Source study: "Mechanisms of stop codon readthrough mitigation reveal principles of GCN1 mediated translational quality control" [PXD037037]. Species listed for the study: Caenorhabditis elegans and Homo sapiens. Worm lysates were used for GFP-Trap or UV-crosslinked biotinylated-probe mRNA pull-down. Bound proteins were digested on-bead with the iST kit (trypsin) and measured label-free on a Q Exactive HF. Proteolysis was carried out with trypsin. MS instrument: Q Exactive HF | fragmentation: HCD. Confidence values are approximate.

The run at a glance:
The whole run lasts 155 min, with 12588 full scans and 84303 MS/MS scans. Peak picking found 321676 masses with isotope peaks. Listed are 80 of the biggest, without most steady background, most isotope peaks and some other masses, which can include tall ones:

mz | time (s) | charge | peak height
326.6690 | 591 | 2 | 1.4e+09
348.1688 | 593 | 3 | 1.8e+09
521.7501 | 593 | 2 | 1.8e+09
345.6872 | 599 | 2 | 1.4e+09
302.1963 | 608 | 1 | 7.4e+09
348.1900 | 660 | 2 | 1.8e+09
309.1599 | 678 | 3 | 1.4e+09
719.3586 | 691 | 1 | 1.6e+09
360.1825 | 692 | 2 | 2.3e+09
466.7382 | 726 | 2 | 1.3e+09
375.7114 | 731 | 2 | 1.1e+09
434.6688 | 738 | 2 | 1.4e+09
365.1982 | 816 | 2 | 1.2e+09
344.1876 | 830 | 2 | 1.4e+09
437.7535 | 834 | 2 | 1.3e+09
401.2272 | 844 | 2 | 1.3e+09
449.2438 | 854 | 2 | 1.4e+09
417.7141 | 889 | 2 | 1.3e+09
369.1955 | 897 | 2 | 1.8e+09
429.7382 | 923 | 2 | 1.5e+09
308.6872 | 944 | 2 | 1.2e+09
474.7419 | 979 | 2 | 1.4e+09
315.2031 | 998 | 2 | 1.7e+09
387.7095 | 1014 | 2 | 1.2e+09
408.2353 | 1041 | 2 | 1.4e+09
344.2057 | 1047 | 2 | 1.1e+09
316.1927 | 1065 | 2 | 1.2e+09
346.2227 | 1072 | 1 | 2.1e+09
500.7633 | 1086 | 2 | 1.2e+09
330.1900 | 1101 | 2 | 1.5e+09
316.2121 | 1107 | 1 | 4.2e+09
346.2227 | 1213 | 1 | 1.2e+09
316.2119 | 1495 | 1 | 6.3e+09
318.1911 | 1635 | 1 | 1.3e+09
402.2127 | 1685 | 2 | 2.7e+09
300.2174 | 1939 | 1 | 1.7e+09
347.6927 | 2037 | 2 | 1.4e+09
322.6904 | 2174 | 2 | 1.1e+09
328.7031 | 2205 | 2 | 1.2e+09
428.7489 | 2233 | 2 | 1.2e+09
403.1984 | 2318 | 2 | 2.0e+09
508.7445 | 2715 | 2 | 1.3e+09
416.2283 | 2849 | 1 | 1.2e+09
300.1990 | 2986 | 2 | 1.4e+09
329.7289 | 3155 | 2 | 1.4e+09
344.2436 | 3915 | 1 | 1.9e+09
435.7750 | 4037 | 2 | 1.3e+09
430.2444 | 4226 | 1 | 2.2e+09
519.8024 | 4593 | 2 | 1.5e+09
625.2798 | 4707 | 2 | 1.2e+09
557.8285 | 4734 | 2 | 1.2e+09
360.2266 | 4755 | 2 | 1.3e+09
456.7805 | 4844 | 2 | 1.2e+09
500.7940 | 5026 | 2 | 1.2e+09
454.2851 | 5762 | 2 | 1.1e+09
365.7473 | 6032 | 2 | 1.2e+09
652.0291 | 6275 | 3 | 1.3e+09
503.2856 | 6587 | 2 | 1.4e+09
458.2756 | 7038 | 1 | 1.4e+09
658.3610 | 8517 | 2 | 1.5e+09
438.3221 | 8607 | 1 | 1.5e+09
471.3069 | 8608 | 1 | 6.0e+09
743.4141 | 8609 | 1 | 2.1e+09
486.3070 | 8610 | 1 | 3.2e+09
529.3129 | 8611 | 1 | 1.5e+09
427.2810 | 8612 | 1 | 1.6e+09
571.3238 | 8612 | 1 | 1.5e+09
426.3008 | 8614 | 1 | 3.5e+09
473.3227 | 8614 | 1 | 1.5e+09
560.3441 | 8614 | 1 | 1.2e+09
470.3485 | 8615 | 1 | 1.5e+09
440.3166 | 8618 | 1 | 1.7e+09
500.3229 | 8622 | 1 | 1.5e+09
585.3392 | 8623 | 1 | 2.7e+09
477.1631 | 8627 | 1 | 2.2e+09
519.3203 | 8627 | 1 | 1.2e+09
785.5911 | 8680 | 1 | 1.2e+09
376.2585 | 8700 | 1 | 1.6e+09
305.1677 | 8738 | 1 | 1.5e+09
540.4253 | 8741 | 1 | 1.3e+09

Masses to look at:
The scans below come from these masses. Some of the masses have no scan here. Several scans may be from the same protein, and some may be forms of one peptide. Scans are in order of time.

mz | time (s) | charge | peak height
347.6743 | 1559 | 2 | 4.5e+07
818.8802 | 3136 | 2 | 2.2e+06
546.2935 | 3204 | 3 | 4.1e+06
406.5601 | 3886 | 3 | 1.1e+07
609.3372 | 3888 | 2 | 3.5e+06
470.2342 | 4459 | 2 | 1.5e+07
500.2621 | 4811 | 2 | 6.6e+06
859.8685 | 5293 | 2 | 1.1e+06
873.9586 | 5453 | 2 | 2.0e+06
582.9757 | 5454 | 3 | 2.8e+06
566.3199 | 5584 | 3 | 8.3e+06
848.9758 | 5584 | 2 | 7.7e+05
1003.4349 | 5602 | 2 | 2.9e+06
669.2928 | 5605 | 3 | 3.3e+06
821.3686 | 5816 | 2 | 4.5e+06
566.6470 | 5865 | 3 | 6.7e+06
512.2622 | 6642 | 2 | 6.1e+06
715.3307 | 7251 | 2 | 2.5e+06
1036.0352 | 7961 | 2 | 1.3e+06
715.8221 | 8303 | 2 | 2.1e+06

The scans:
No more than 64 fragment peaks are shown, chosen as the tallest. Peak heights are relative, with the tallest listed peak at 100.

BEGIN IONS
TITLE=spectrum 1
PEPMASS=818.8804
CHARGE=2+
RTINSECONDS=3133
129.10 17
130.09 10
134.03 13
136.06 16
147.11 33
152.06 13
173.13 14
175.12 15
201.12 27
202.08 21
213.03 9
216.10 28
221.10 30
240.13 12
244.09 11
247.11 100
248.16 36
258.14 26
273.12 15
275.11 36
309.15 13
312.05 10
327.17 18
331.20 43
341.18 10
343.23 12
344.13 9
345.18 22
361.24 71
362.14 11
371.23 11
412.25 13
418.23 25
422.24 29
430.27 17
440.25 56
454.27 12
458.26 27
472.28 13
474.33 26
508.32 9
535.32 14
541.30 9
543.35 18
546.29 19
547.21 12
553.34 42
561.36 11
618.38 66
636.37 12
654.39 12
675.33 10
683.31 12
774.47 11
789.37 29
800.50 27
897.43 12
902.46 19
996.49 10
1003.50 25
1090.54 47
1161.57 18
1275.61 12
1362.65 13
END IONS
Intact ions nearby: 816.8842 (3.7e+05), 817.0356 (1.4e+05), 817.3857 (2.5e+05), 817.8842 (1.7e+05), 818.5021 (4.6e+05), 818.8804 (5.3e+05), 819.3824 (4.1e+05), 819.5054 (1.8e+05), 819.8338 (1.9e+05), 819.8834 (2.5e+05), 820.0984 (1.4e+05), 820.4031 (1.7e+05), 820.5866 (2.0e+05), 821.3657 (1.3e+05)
Marked peaks: {"y11": 1090.54, "y3": 331.20, "y1": 147.11, "y8": 789.37, "int GAS": 216.10, "y4": 418.23, "y10": 1003.50, "y6": 546.29, "y9": 902.46, "y12": 1161.57, "y1-H2O": 129.10, "b5": 547.21, "y7": 675.33, "y1-NH3": 130.09}
Top candidate: C[Carbamidomethyl]LSN[Deamidated]ASTINEGASPSK
Estimated probability: 0.85
Runners-up: C[Carbamidomethyl]LSNASTINEGASPSK via the M+1 peak, 0.05
A deamidated peptide is hard to tell from a heavier isotope of the unmodified one.

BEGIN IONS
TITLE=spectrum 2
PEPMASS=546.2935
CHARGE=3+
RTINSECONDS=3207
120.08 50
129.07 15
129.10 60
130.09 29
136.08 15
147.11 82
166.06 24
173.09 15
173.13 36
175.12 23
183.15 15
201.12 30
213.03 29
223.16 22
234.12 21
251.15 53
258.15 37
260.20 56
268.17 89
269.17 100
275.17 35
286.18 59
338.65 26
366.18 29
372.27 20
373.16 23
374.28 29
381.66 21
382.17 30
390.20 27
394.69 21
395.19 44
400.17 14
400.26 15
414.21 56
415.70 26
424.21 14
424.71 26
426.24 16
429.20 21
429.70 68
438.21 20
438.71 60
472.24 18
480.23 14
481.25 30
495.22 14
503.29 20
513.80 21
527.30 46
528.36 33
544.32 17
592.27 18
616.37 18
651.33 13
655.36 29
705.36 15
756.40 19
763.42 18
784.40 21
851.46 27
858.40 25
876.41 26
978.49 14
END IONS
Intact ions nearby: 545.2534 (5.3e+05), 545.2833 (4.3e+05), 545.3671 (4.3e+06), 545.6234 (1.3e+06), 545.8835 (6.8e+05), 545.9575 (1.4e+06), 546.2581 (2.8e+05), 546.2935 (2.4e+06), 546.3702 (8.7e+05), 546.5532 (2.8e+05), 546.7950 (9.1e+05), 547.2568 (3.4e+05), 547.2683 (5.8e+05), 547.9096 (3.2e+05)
Marked peaks: {"y1": 147.11, "y1-H2O": 129.10, "y2": 260.20, "b3": 414.21, "b4": 527.30, "b5": 655.36, "y1-NH3": 130.09, "y7": 851.46, "b6": 784.40, "a6": 756.40, "y7^2": 426.24}
Top candidate: RQELQEPLDEHIK via the M+2 peak
Estimated probability: 0.99

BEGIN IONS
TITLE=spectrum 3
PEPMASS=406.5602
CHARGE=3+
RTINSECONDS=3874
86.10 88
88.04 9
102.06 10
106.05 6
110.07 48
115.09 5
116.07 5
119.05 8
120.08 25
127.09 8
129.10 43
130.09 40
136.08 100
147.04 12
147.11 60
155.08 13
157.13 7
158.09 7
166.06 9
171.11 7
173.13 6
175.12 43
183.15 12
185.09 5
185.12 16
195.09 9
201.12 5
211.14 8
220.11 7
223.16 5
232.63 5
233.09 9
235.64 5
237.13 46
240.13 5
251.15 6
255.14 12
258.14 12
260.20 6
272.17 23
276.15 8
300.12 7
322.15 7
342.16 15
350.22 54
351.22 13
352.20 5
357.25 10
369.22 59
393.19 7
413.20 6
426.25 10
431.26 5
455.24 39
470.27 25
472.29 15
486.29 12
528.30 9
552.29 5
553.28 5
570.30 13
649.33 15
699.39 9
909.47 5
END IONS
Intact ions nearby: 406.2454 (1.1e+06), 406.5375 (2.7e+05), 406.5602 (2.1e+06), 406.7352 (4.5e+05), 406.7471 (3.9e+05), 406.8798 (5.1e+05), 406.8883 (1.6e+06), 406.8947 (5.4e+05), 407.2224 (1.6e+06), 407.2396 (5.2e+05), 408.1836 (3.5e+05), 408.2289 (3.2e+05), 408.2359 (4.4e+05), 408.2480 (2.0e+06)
Marked peaks: {"imm(L/I)": 86.10, "y3": 369.22, "b3": 350.22, "imm(H)": 110.07, "b2": 237.13, "y1": 175.12, "y4": 470.27, "y2": 272.17, "y3^2": 185.12, "b6": 649.33, "y2-NH3": 255.14, "imm(D)": 88.04, "int PSD": 300.12, "y1-NH3": 158.09, "int IPSD": 413.20, "y3-NH3": 352.20, "y4^2": 235.64}
Top candidate: VHIPSDVTPPR
Estimated probability: 0.99

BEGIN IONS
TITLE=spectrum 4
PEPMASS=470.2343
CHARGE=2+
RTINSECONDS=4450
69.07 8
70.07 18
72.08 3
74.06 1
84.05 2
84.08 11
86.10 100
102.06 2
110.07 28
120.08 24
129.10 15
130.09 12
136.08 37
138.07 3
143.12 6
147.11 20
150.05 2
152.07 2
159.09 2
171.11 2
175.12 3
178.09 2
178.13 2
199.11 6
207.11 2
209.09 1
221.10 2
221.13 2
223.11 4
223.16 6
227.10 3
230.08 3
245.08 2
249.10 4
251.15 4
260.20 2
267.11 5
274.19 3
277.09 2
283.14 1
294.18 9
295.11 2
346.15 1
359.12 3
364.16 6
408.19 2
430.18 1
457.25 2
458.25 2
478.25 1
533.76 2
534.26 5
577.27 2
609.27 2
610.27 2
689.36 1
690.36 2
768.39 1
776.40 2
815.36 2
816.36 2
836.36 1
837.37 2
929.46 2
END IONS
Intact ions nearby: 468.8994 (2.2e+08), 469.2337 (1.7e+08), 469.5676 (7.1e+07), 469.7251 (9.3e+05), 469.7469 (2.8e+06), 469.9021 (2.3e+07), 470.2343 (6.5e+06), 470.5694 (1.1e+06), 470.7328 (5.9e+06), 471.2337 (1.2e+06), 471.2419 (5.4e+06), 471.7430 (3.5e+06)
Marked peaks: {"imm(L/I)": 86.10, "imm(Y)": 136.08, "y1": 147.11, "y1-H2O": 129.10, "y1-NH3": 130.09, "imm(K-NH3)": 84.08, "a2": 223.11, "imm(W)": 159.09, "y2": 260.20, "y6": 776.40, "imm(Q-NH3)": 84.05, "y5": 689.36}
Top candidate: YSWQDIK
Estimated probability: 0.90

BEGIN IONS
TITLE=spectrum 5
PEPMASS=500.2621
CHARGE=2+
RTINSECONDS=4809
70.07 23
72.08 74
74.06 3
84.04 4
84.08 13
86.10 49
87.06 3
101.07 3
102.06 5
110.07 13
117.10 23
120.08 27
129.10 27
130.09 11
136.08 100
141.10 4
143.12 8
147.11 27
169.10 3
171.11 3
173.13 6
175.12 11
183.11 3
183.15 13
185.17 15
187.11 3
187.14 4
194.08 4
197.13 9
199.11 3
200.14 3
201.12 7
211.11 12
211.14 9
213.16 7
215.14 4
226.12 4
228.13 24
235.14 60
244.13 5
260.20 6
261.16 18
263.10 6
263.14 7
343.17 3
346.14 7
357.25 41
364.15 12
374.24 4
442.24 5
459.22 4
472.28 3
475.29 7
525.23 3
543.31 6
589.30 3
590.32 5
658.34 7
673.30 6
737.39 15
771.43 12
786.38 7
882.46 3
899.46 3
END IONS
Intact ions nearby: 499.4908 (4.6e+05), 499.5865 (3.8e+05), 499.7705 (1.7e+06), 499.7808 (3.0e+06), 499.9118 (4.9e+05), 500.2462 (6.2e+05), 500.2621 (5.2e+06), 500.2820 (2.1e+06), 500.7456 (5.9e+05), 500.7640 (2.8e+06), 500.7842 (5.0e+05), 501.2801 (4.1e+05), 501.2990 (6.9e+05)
Marked peaks: {"imm(Y)": 136.08, "imm(V)": 72.08, "a2": 235.14, "imm(L/I)": 86.10, "y1-H2O": 129.10, "y1": 147.11, "imm(F)": 120.08, "int LN": 228.13, "y2": 261.16, "y6": 737.39, "imm(K-NH3)": 84.08, "int FDT": 364.15, "y1-NH3": 130.09, "int TL-H2O": 197.13, "y4": 475.29, "b2": 263.14, "int FDT-H2O": 346.14, "int FD": 263.10, "y5": 590.32, "y2-NH3": 244.13, "int TL": 215.14, "int TL-CO": 187.14, "y3": 374.24, "int LN-CO": 200.14, "b4": 525.23, "imm(N)": 87.06, "imm(T)": 74.06}
Top candidate: YVFDTLNK
Estimated probability: 0.99

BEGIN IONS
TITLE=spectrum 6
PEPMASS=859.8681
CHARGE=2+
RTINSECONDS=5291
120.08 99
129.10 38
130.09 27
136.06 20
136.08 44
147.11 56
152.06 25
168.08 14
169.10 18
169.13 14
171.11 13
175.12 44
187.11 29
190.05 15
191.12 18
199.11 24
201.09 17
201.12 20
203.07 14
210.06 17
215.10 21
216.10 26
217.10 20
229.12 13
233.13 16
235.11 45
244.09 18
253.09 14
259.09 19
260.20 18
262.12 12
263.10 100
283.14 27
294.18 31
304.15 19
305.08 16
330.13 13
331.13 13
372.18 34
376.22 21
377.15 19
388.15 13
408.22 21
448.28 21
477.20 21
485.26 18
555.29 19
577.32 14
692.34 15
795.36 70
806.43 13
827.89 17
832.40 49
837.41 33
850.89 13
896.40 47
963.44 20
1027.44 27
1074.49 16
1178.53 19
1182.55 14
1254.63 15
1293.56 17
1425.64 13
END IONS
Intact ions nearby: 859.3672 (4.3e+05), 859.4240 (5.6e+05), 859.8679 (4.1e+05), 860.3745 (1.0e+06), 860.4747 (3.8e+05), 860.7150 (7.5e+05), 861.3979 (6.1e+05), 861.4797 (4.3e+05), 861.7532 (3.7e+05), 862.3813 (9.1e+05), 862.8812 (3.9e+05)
Marked peaks: {"b2": 263.10, "imm(F)": 120.08, "y1": 147.11, "y8-CH4SO": 832.40, "y8": 896.40, "a2": 235.11, "y1-H2O": 129.10, "y9": 1027.44, "y1-NH3": 130.09, "b4": 477.20, "y4": 448.28, "y9-CH4SO": 963.44, "y11-CH4SO": 1178.53, "y2": 260.20, "y12-CH4SO": 1293.56, "y6": 692.34, "y5": 577.32, "int DVD": 330.13}
Top candidate: FDVDSQMGM[Oxidation]DESTLK
Estimated probability: 0.98

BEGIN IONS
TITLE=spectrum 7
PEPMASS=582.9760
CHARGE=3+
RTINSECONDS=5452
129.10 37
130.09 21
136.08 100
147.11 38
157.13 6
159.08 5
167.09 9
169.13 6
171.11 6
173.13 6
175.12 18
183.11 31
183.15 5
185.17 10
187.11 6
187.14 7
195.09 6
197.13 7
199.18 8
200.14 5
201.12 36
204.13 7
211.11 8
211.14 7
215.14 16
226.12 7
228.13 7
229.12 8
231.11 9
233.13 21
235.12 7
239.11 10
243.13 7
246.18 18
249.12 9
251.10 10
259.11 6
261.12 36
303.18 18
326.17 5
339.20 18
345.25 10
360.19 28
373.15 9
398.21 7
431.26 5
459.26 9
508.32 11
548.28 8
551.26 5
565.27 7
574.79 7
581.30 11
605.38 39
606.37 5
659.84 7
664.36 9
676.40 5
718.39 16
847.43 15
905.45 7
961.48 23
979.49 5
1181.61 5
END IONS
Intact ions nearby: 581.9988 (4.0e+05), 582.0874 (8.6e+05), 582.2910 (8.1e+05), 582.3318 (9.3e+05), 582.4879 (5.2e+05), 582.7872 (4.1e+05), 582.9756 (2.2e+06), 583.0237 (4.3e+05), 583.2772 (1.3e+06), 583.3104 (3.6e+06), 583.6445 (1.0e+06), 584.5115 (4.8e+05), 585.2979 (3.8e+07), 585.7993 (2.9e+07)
Marked peaks: {"imm(Y)": 136.08, "y1": 147.11, "y1-H2O": 129.10, "a2": 201.12, "int YP": 261.12, "int PYV": 360.19, "b9-H2O": 961.48, "y1-NH3": 130.09, "int YP-CO": 233.13, "y2": 246.18, "int LE-CO": 215.14, "b7-H2O": 718.39, "b8-H2O": 847.43, "y4": 508.32, "y3": 345.25, "int TH": 239.11, "int PYVV": 459.26, "int HG-CO": 167.09, "b5-H2O": 548.28, "b2": 229.12, "b2-H2O": 211.11, "y11^2": 659.84, "int LE": 243.13, "int GL": 171.11, "y3^2": 173.13, "int HG": 195.09, "b9": 979.49}
Top candidate: EVVTHGLENYPYVVK
Estimated probability: 0.99

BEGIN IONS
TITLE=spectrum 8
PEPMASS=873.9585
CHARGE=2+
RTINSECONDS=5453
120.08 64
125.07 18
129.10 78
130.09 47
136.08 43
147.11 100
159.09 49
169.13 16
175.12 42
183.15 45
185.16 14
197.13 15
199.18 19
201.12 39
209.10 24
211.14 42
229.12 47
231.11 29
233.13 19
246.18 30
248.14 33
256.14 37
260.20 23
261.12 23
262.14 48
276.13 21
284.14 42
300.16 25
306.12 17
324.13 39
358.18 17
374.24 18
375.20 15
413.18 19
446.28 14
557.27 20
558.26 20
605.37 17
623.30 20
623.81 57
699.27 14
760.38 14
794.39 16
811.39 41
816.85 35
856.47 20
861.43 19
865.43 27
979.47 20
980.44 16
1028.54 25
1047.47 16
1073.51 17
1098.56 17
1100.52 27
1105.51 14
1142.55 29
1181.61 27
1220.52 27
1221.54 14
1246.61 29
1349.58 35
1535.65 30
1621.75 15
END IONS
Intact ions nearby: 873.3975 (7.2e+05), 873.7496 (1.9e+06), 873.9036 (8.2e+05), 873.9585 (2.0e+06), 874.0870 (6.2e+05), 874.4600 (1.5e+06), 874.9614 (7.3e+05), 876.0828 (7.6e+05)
Same neutral mass as scan 7, in a different charge state and at about the same time. Shared peaks include that scan's b2, b9, y1 and y2.
Marked peaks: {"y1": 147.11, "y1-H2O": 129.10, "y1-NH3": 130.09, "b2": 229.12, "imm(Y)": 136.08, "a2": 201.12, "y2": 246.18, "b10": 1142.55, "b8": 865.43, "y10": 1181.61, "int GLE": 300.16, "b6": 623.30, "b9": 979.47, "y5": 605.37}
Top candidate: EVVTHGLENYPYVVK
Estimated probability: 0.99

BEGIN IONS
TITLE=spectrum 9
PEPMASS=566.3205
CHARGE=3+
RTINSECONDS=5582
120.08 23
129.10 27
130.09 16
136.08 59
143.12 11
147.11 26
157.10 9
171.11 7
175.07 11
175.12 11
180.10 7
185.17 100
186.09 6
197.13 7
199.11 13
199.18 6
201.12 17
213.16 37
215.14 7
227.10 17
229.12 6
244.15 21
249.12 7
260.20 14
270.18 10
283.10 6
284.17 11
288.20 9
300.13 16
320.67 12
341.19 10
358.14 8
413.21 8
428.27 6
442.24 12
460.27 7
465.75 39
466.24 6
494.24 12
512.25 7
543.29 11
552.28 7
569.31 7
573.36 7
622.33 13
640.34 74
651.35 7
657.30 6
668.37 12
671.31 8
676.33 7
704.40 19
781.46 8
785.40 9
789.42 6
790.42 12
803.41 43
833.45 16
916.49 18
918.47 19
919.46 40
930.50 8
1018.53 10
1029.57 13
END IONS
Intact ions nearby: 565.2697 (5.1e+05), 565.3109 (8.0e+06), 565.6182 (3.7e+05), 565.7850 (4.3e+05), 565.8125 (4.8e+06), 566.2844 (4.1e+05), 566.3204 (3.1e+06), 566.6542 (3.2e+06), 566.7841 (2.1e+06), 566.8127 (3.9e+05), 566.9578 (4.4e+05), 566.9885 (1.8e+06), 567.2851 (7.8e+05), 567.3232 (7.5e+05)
Marked peaks: {"a2": 185.17, "y6": 640.34, "imm(Y)": 136.08, "y7": 803.41, "b2": 213.16, "y1-H2O": 129.10, "y1": 147.11, "y8": 916.49, "y1-NH3": 130.09, "int NGQ": 300.13, "y6-H2O": 622.33, "int PT": 199.11, "y9": 1029.57, "b7": 668.37, "int PTTGH": 494.24, "y4": 442.24, "y6^2": 320.67, "y2": 284.17, "y5": 543.29, "b3": 270.18, "y7-H2O": 785.40, "int VG": 157.10, "b8": 781.46, "int NGQL": 413.21, "int PT-CO": 171.11, "b7-NH3": 651.35, "int GQ": 186.09}
Top candidate: IVGVNGQLIYPTTGHK
Estimated probability: 0.99

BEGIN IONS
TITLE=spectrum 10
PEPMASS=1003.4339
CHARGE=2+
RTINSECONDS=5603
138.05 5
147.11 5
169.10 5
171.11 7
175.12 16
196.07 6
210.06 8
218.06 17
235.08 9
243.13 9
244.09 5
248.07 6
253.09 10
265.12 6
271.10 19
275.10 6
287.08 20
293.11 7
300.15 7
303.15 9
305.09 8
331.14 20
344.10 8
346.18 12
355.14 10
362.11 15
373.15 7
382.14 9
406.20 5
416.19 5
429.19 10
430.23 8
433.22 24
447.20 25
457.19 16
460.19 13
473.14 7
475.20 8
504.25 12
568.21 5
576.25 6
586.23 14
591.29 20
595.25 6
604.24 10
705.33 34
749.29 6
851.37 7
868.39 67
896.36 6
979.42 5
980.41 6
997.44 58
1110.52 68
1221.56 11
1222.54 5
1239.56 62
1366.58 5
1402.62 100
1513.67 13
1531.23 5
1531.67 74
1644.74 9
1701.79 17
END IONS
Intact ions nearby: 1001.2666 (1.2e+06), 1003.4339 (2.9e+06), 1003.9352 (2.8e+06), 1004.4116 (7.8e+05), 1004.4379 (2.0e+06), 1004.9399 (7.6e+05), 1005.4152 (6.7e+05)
Marked peaks: {"y12": 1402.62, "y13": 1531.67, "y10": 1110.52, "y8": 868.39, "y11": 1239.56, "y9": 997.44, "y7": 705.33, "a5": 447.20, "y4": 433.22, "int C[Carbamidomethyl]GL": 331.14, "b3-H2O": 287.08, "y6": 591.29, "int C[Carbamidomethyl]G": 218.06, "b5-H2O": 457.19, "y1": 175.12, "b4": 362.11, "b6-H2O": 586.23, "y13-H2O": 1513.67, "int C[Carbamidomethyl]GLE": 460.19, "y3": 346.18, "y5": 504.25, "y11-H2O": 1221.56, "b6": 604.24, "y14": 1644.74, "int LE": 243.13, "b3": 305.09, "b5": 475.20, "b4-H2O": 344.10, "int GL": 171.11, "int EY": 293.11, "y8-NH3": 851.37, "int GLE": 300.15, "y9-NH3": 980.41, "a6": 576.25, "b7-H2O": 749.29, "int EY-H2O": 275.10, "int SC[Carbamidomethyl]": 248.07, "int EY-CO": 265.12, "y4-NH3": 416.19, "int LEY": 406.20, "y11-NH3": 1222.54, "y9-H2O": 979.42}
Top candidate: GSC[Carbamidomethyl]GLEYELEYNSASGNR
Estimated probability: 0.99

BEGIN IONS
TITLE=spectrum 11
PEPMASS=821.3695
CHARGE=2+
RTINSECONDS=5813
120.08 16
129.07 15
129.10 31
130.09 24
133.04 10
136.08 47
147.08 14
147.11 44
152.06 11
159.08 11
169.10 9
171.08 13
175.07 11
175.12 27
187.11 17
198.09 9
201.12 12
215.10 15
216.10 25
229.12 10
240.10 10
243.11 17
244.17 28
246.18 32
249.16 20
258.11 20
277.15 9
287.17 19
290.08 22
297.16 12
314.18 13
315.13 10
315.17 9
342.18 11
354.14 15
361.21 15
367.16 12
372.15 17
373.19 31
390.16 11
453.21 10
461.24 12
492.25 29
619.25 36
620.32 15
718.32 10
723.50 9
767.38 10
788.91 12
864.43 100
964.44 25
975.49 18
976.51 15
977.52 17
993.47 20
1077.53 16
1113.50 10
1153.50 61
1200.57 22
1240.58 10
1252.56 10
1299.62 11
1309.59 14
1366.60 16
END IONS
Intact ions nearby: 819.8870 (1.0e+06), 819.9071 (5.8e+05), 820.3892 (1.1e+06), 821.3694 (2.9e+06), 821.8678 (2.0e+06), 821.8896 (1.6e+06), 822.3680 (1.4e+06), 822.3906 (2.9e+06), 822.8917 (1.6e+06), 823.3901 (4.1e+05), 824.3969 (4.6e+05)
Marked peaks: {"y7": 864.43, "y9": 1153.50, "y1": 147.11, "int PFQMD": 619.25, "y2": 246.18, "y1-H2O": 129.10, "int PFQ": 373.19, "y4": 492.25, "int TGG": 216.10, "y1-NH3": 130.09, "int C[Carbamidomethyl]E": 290.08, "b3-H2O": 258.11, "y8": 993.47, "b5-H2O": 372.15, "int DV-CO": 187.11, "y12": 1366.60, "imm(F)": 120.08, "int DV": 215.10, "y3": 361.21, "y11": 1309.59, "a2": 147.08, "b2": 175.07, "int TG": 159.08, "b5": 390.16, "int PFQMDV": 718.32, "imm(C(cam))": 133.04, "b4-H2O": 315.13, "y6": 767.38, "y10": 1252.56, "int TGG-H2O": 198.09}
Top candidate: SSTGGVC[Carbamidomethyl]EPFQMDVK
Estimated probability: 0.99

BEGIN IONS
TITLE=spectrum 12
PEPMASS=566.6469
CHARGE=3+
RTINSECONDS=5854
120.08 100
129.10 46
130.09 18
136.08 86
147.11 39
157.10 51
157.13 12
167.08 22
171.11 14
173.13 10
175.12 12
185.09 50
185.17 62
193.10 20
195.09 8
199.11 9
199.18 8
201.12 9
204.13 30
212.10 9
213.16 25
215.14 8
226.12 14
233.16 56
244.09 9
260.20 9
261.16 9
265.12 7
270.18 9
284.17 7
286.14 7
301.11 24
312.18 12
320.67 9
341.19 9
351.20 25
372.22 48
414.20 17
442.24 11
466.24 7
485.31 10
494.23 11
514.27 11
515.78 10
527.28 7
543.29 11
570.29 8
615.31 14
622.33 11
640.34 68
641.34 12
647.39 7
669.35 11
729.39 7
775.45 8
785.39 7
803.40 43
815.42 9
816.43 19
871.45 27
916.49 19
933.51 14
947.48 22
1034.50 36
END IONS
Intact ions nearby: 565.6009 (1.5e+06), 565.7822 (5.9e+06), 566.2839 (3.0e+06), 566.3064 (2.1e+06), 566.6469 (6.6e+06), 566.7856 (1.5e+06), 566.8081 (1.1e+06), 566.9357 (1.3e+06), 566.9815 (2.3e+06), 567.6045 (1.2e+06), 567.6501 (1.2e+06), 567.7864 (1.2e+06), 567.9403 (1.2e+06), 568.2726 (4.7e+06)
Relative to scan 9, the neutral mass is about 0.98 Da heavier. Shared peaks include scan 9's y1, y2, y4, y5, y6, y6^2, y7 and y8. Moved by the same mass: scan 9's b7 to 669.35.
Marked peaks: {"imm(Y)": 136.08, "y6": 640.34, "a2": 185.17, "y1-H2O": 129.10, "y7": 803.40, "y1": 147.11, "b2": 213.16, "int N[Deamidated]GQ": 301.11, "y8": 916.49, "y1-NH3": 130.09, "int N[Deamidated]GQL": 414.20, "y4": 442.24, "b7": 669.35, "y6-H2O": 622.33, "y5": 543.29, "int PTTGH": 494.23, "y6^2": 320.67, "y3": 341.19, "b3": 270.18, "y2": 284.17, "y7-H2O": 785.39}
Top candidate: IVGVN[Deamidated]GQLIYPTTGHK
Estimated probability: 0.90
Runners-up: IVGVNGQ[Deamidated]LIYPTTGHK, 0.05
Same sequence; the site is what is uncertain.

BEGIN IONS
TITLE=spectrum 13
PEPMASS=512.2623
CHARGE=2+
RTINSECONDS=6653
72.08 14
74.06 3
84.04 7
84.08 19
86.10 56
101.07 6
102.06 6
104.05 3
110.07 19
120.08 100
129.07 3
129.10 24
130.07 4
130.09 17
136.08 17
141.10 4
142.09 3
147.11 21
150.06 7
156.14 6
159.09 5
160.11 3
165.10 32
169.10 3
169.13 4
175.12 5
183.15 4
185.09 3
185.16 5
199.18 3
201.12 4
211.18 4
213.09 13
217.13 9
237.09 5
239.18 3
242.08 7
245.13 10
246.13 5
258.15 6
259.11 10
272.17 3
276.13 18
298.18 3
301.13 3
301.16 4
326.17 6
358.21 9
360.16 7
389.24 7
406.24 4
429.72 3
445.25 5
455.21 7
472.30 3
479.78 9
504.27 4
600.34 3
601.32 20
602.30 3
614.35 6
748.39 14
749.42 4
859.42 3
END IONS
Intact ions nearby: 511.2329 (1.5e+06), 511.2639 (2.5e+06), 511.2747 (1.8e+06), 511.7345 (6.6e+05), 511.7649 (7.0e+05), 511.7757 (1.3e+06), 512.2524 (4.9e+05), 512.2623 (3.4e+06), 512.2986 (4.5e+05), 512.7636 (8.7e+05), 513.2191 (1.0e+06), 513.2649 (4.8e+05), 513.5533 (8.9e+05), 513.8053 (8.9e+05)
Marked peaks: {"imm(F)": 120.08, "imm(L/I)": 86.10, "y1-H2O": 129.10, "y1": 147.11, "y5": 601.32, "imm(K-NH3)": 84.08, "b2": 276.13, "y1-NH3": 130.09, "y6": 748.39, "int PD": 213.09, "int FP": 245.13, "b2-NH3": 259.11, "int FP-CO": 217.13, "int FPD": 360.16, "y3": 389.24, "imm(E-H2O)": 84.04, "int PDIE": 455.21, "int PDI": 326.17, "imm(Q)": 101.07, "imm(E)": 102.06, "y2-H2O": 258.15, "y5^2": 301.16, "y4": 504.27, "y7-H2O^2": 429.72, "int PD-CO": 185.09, "y7-NH3": 859.42}
Top candidate: FQFPDIEK
Estimated probability: 0.85

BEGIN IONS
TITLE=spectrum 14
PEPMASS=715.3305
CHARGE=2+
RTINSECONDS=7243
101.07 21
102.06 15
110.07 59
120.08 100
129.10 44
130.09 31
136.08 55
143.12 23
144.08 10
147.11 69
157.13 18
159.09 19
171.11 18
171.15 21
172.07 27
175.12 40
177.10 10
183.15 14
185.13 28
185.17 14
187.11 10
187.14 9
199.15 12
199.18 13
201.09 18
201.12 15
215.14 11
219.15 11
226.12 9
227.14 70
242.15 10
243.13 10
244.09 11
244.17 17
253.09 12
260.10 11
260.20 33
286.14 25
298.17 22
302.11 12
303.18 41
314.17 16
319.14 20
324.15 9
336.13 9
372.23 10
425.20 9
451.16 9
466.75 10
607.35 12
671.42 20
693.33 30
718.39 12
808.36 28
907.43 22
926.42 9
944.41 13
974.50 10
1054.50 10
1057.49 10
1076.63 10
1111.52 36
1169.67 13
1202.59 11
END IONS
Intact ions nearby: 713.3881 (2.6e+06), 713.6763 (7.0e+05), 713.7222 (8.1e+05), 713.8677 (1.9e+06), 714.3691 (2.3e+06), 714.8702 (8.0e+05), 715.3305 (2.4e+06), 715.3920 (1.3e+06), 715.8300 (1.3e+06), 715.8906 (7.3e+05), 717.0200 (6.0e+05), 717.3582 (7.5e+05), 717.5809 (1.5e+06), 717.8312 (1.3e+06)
Marked peaks: {"imm(F)": 120.08, "y2": 303.18, "y1": 175.12, "y9": 1111.52, "y5": 693.33, "y6": 808.36, "b2": 172.07, "y7": 907.43, "imm(Q)": 101.07, "b3": 319.14, "b3-NH3": 302.11, "y8": 1054.50, "a2": 144.08}
Top candidate: NGFGFVDFQDQR
Estimated probability: 0.99

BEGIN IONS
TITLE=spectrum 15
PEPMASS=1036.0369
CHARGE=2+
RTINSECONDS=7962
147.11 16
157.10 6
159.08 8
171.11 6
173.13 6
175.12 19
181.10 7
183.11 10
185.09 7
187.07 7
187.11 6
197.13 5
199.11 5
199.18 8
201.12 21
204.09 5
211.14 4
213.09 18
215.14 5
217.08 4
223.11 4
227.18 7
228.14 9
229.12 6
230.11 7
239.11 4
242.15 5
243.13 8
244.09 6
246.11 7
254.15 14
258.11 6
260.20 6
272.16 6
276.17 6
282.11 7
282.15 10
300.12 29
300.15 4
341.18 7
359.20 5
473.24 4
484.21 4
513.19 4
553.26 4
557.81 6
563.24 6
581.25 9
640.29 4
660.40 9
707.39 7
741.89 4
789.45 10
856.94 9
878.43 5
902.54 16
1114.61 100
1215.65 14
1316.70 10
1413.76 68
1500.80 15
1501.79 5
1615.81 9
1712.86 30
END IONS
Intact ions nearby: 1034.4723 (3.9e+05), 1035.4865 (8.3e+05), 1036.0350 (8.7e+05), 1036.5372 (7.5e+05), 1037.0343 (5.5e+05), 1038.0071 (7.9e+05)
Marked peaks: {"y10": 1114.61, "y13": 1413.76, "y16": 1712.86, "int SPD": 300.12, "b2": 201.12, "y1": 175.12, "int PD": 213.09, "y8": 902.54, "y14": 1500.80, "y11": 1215.65, "b3-H2O": 254.15, "y12": 1316.70, "b2-H2O": 183.11, "int PTT-H2O": 282.15, "y7": 789.45, "y15": 1615.81, "y6": 660.40, "y16^2": 856.94, "int SA": 159.08, "int LL-CO": 199.18, "int IE": 243.13, "int LL": 227.18, "b4-H2O": 341.18, "y13^2": 707.39, "int SP": 185.09, "int SPD-H2O": 282.11, "int SAS": 246.11, "int PT-H2O": 181.10, "y2": 276.17, "b3": 272.16, "int DI": 229.12, "a2": 173.13, "y10^2": 557.81, "int PT-CO": 171.11, "int SP-CO": 157.10, "b4": 359.20, "int LT": 215.14, "int LT-H2O": 197.13, "int PT": 199.11, "int ES": 217.08, "int PTT": 300.15, "b6-H2O": 553.26, "b7-H2O": 640.29, "y14-H2O^2": 741.89}
Top candidate: ISASPDSPTTPDIESALLTR
Estimated probability: 0.99

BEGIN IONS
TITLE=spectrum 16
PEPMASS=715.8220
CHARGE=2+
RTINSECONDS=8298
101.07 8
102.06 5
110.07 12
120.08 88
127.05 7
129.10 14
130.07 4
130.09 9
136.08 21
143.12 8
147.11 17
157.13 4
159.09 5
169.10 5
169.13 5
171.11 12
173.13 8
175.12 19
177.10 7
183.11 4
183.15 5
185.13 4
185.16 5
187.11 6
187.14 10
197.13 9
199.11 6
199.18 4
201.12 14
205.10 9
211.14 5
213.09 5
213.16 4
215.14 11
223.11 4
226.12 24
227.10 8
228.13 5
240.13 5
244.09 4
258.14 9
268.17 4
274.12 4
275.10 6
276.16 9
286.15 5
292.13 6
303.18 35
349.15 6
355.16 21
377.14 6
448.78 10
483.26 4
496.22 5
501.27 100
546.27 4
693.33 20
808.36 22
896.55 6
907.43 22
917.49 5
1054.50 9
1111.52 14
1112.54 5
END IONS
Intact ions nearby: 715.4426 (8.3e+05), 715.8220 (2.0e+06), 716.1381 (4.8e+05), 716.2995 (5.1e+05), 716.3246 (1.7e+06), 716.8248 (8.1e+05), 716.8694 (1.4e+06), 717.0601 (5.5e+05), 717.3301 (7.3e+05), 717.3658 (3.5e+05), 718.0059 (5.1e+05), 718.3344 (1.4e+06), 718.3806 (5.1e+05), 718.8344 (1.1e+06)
Compared with scan 14, the neutral mass is about 0.98 Da heavier. Shared peaks include scan 14's y1, y2, y5, y6, y7, y8 and y9.
Marked peaks: {"imm(F)": 120.08, "y2": 303.18, "y7": 907.43, "y6": 808.36, "y5": 693.33, "y1": 175.12, "y9": 1111.52, "y8": 1054.50, "imm(Q)": 101.07, "a4": 349.15, "a3": 292.13, "b4": 377.14, "y2-NH3": 286.15, "y4": 546.27}
Top candidate: N[Deamidated]GFGFVDFQDQR
Estimated probability: 0.95

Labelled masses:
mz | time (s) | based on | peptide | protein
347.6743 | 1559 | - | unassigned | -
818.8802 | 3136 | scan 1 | C[Carbamidomethyl]LSN[Deamidated]ASTINEGASPSK | cdl-1
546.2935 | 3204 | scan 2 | RQELQEPLDEHIK via the M+2 peak | gly-9
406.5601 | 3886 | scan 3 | VHIPSDVTPPR | nrfl-1
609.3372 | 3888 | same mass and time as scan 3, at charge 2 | VHIPSDVTPPR | nrfl-1
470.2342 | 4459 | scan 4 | YSWQDIK | rsp-2
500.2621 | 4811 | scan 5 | YVFDTLNK | dagl-2
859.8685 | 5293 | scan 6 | FDVDSQMGM[Oxidation]DESTLK | cdl-1
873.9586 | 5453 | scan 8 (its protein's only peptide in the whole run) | EVVTHGLENYPYVVK | ipp-5 (rests on one peptide)
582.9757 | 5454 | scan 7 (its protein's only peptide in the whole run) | EVVTHGLENYPYVVK | ipp-5 (rests on one peptide)
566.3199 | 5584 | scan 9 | IVGVNGQLIYPTTGHK | nrfl-1
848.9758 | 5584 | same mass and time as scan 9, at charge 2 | IVGVNGQLIYPTTGHK | nrfl-1
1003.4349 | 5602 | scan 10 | GSC[Carbamidomethyl]GLEYELEYNSASGNR | Store-operated calcium entry-associated regulatory factor (Q22254)
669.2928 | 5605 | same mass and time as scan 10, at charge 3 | GSC[Carbamidomethyl]GLEYELEYNSASGNR | Store-operated calcium entry-associated regulatory factor (Q22254)
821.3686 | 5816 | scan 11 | SSTGGVC[Carbamidomethyl]EPFQMDVK | decr-1.1
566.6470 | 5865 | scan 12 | IVGVN[Deamidated]GQLIYPTTGHK (site uncertain) | nrfl-1
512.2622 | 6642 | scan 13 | FQFPDIEK | gly-9
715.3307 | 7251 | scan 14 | NGFGFVDFQDQR | rsp-2
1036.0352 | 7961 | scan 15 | ISASPDSPTTPDIESALLTR | dagl-2
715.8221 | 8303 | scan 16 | N[Deamidated]GFGFVDFQDQR | rsp-2

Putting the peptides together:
- Scans 1 and 6: 2 peptides of Histone RNA hairpin-binding protein (cdl-1, Q09599). These scans cover residues 145-160 and 334-348 of its 367 residues.
- Scans 2 and 13: 2 peptides of Probable N-acetylgalactosaminyltransferase 9 (gly-9, Q9U2C4). These scans cover residues 39-46 and 178-190 of its 579 residues.
- Scans 3, 9 and 12: 2 peptides of Na(+)/H(+) exchange regulatory cofactor-like protein nrfl-1 (nrfl-1, G5EDM4). These scans cover residues 2-12 and 189-204 of its 467 residues.
- Scans 4, 14 and 16: 2 peptides of Probable splicing factor, arginine/serine-rich 2 (rsp-2, Q23120). These scans cover residues 35-46 and 123-129 of its 281 residues.
- Scans 5 and 15: 2 peptides of sn-1-specific diacylglycerol lipase (dagl-2, H2KY93). These scans cover residues 429-436 and 565-584 of its 683 residues.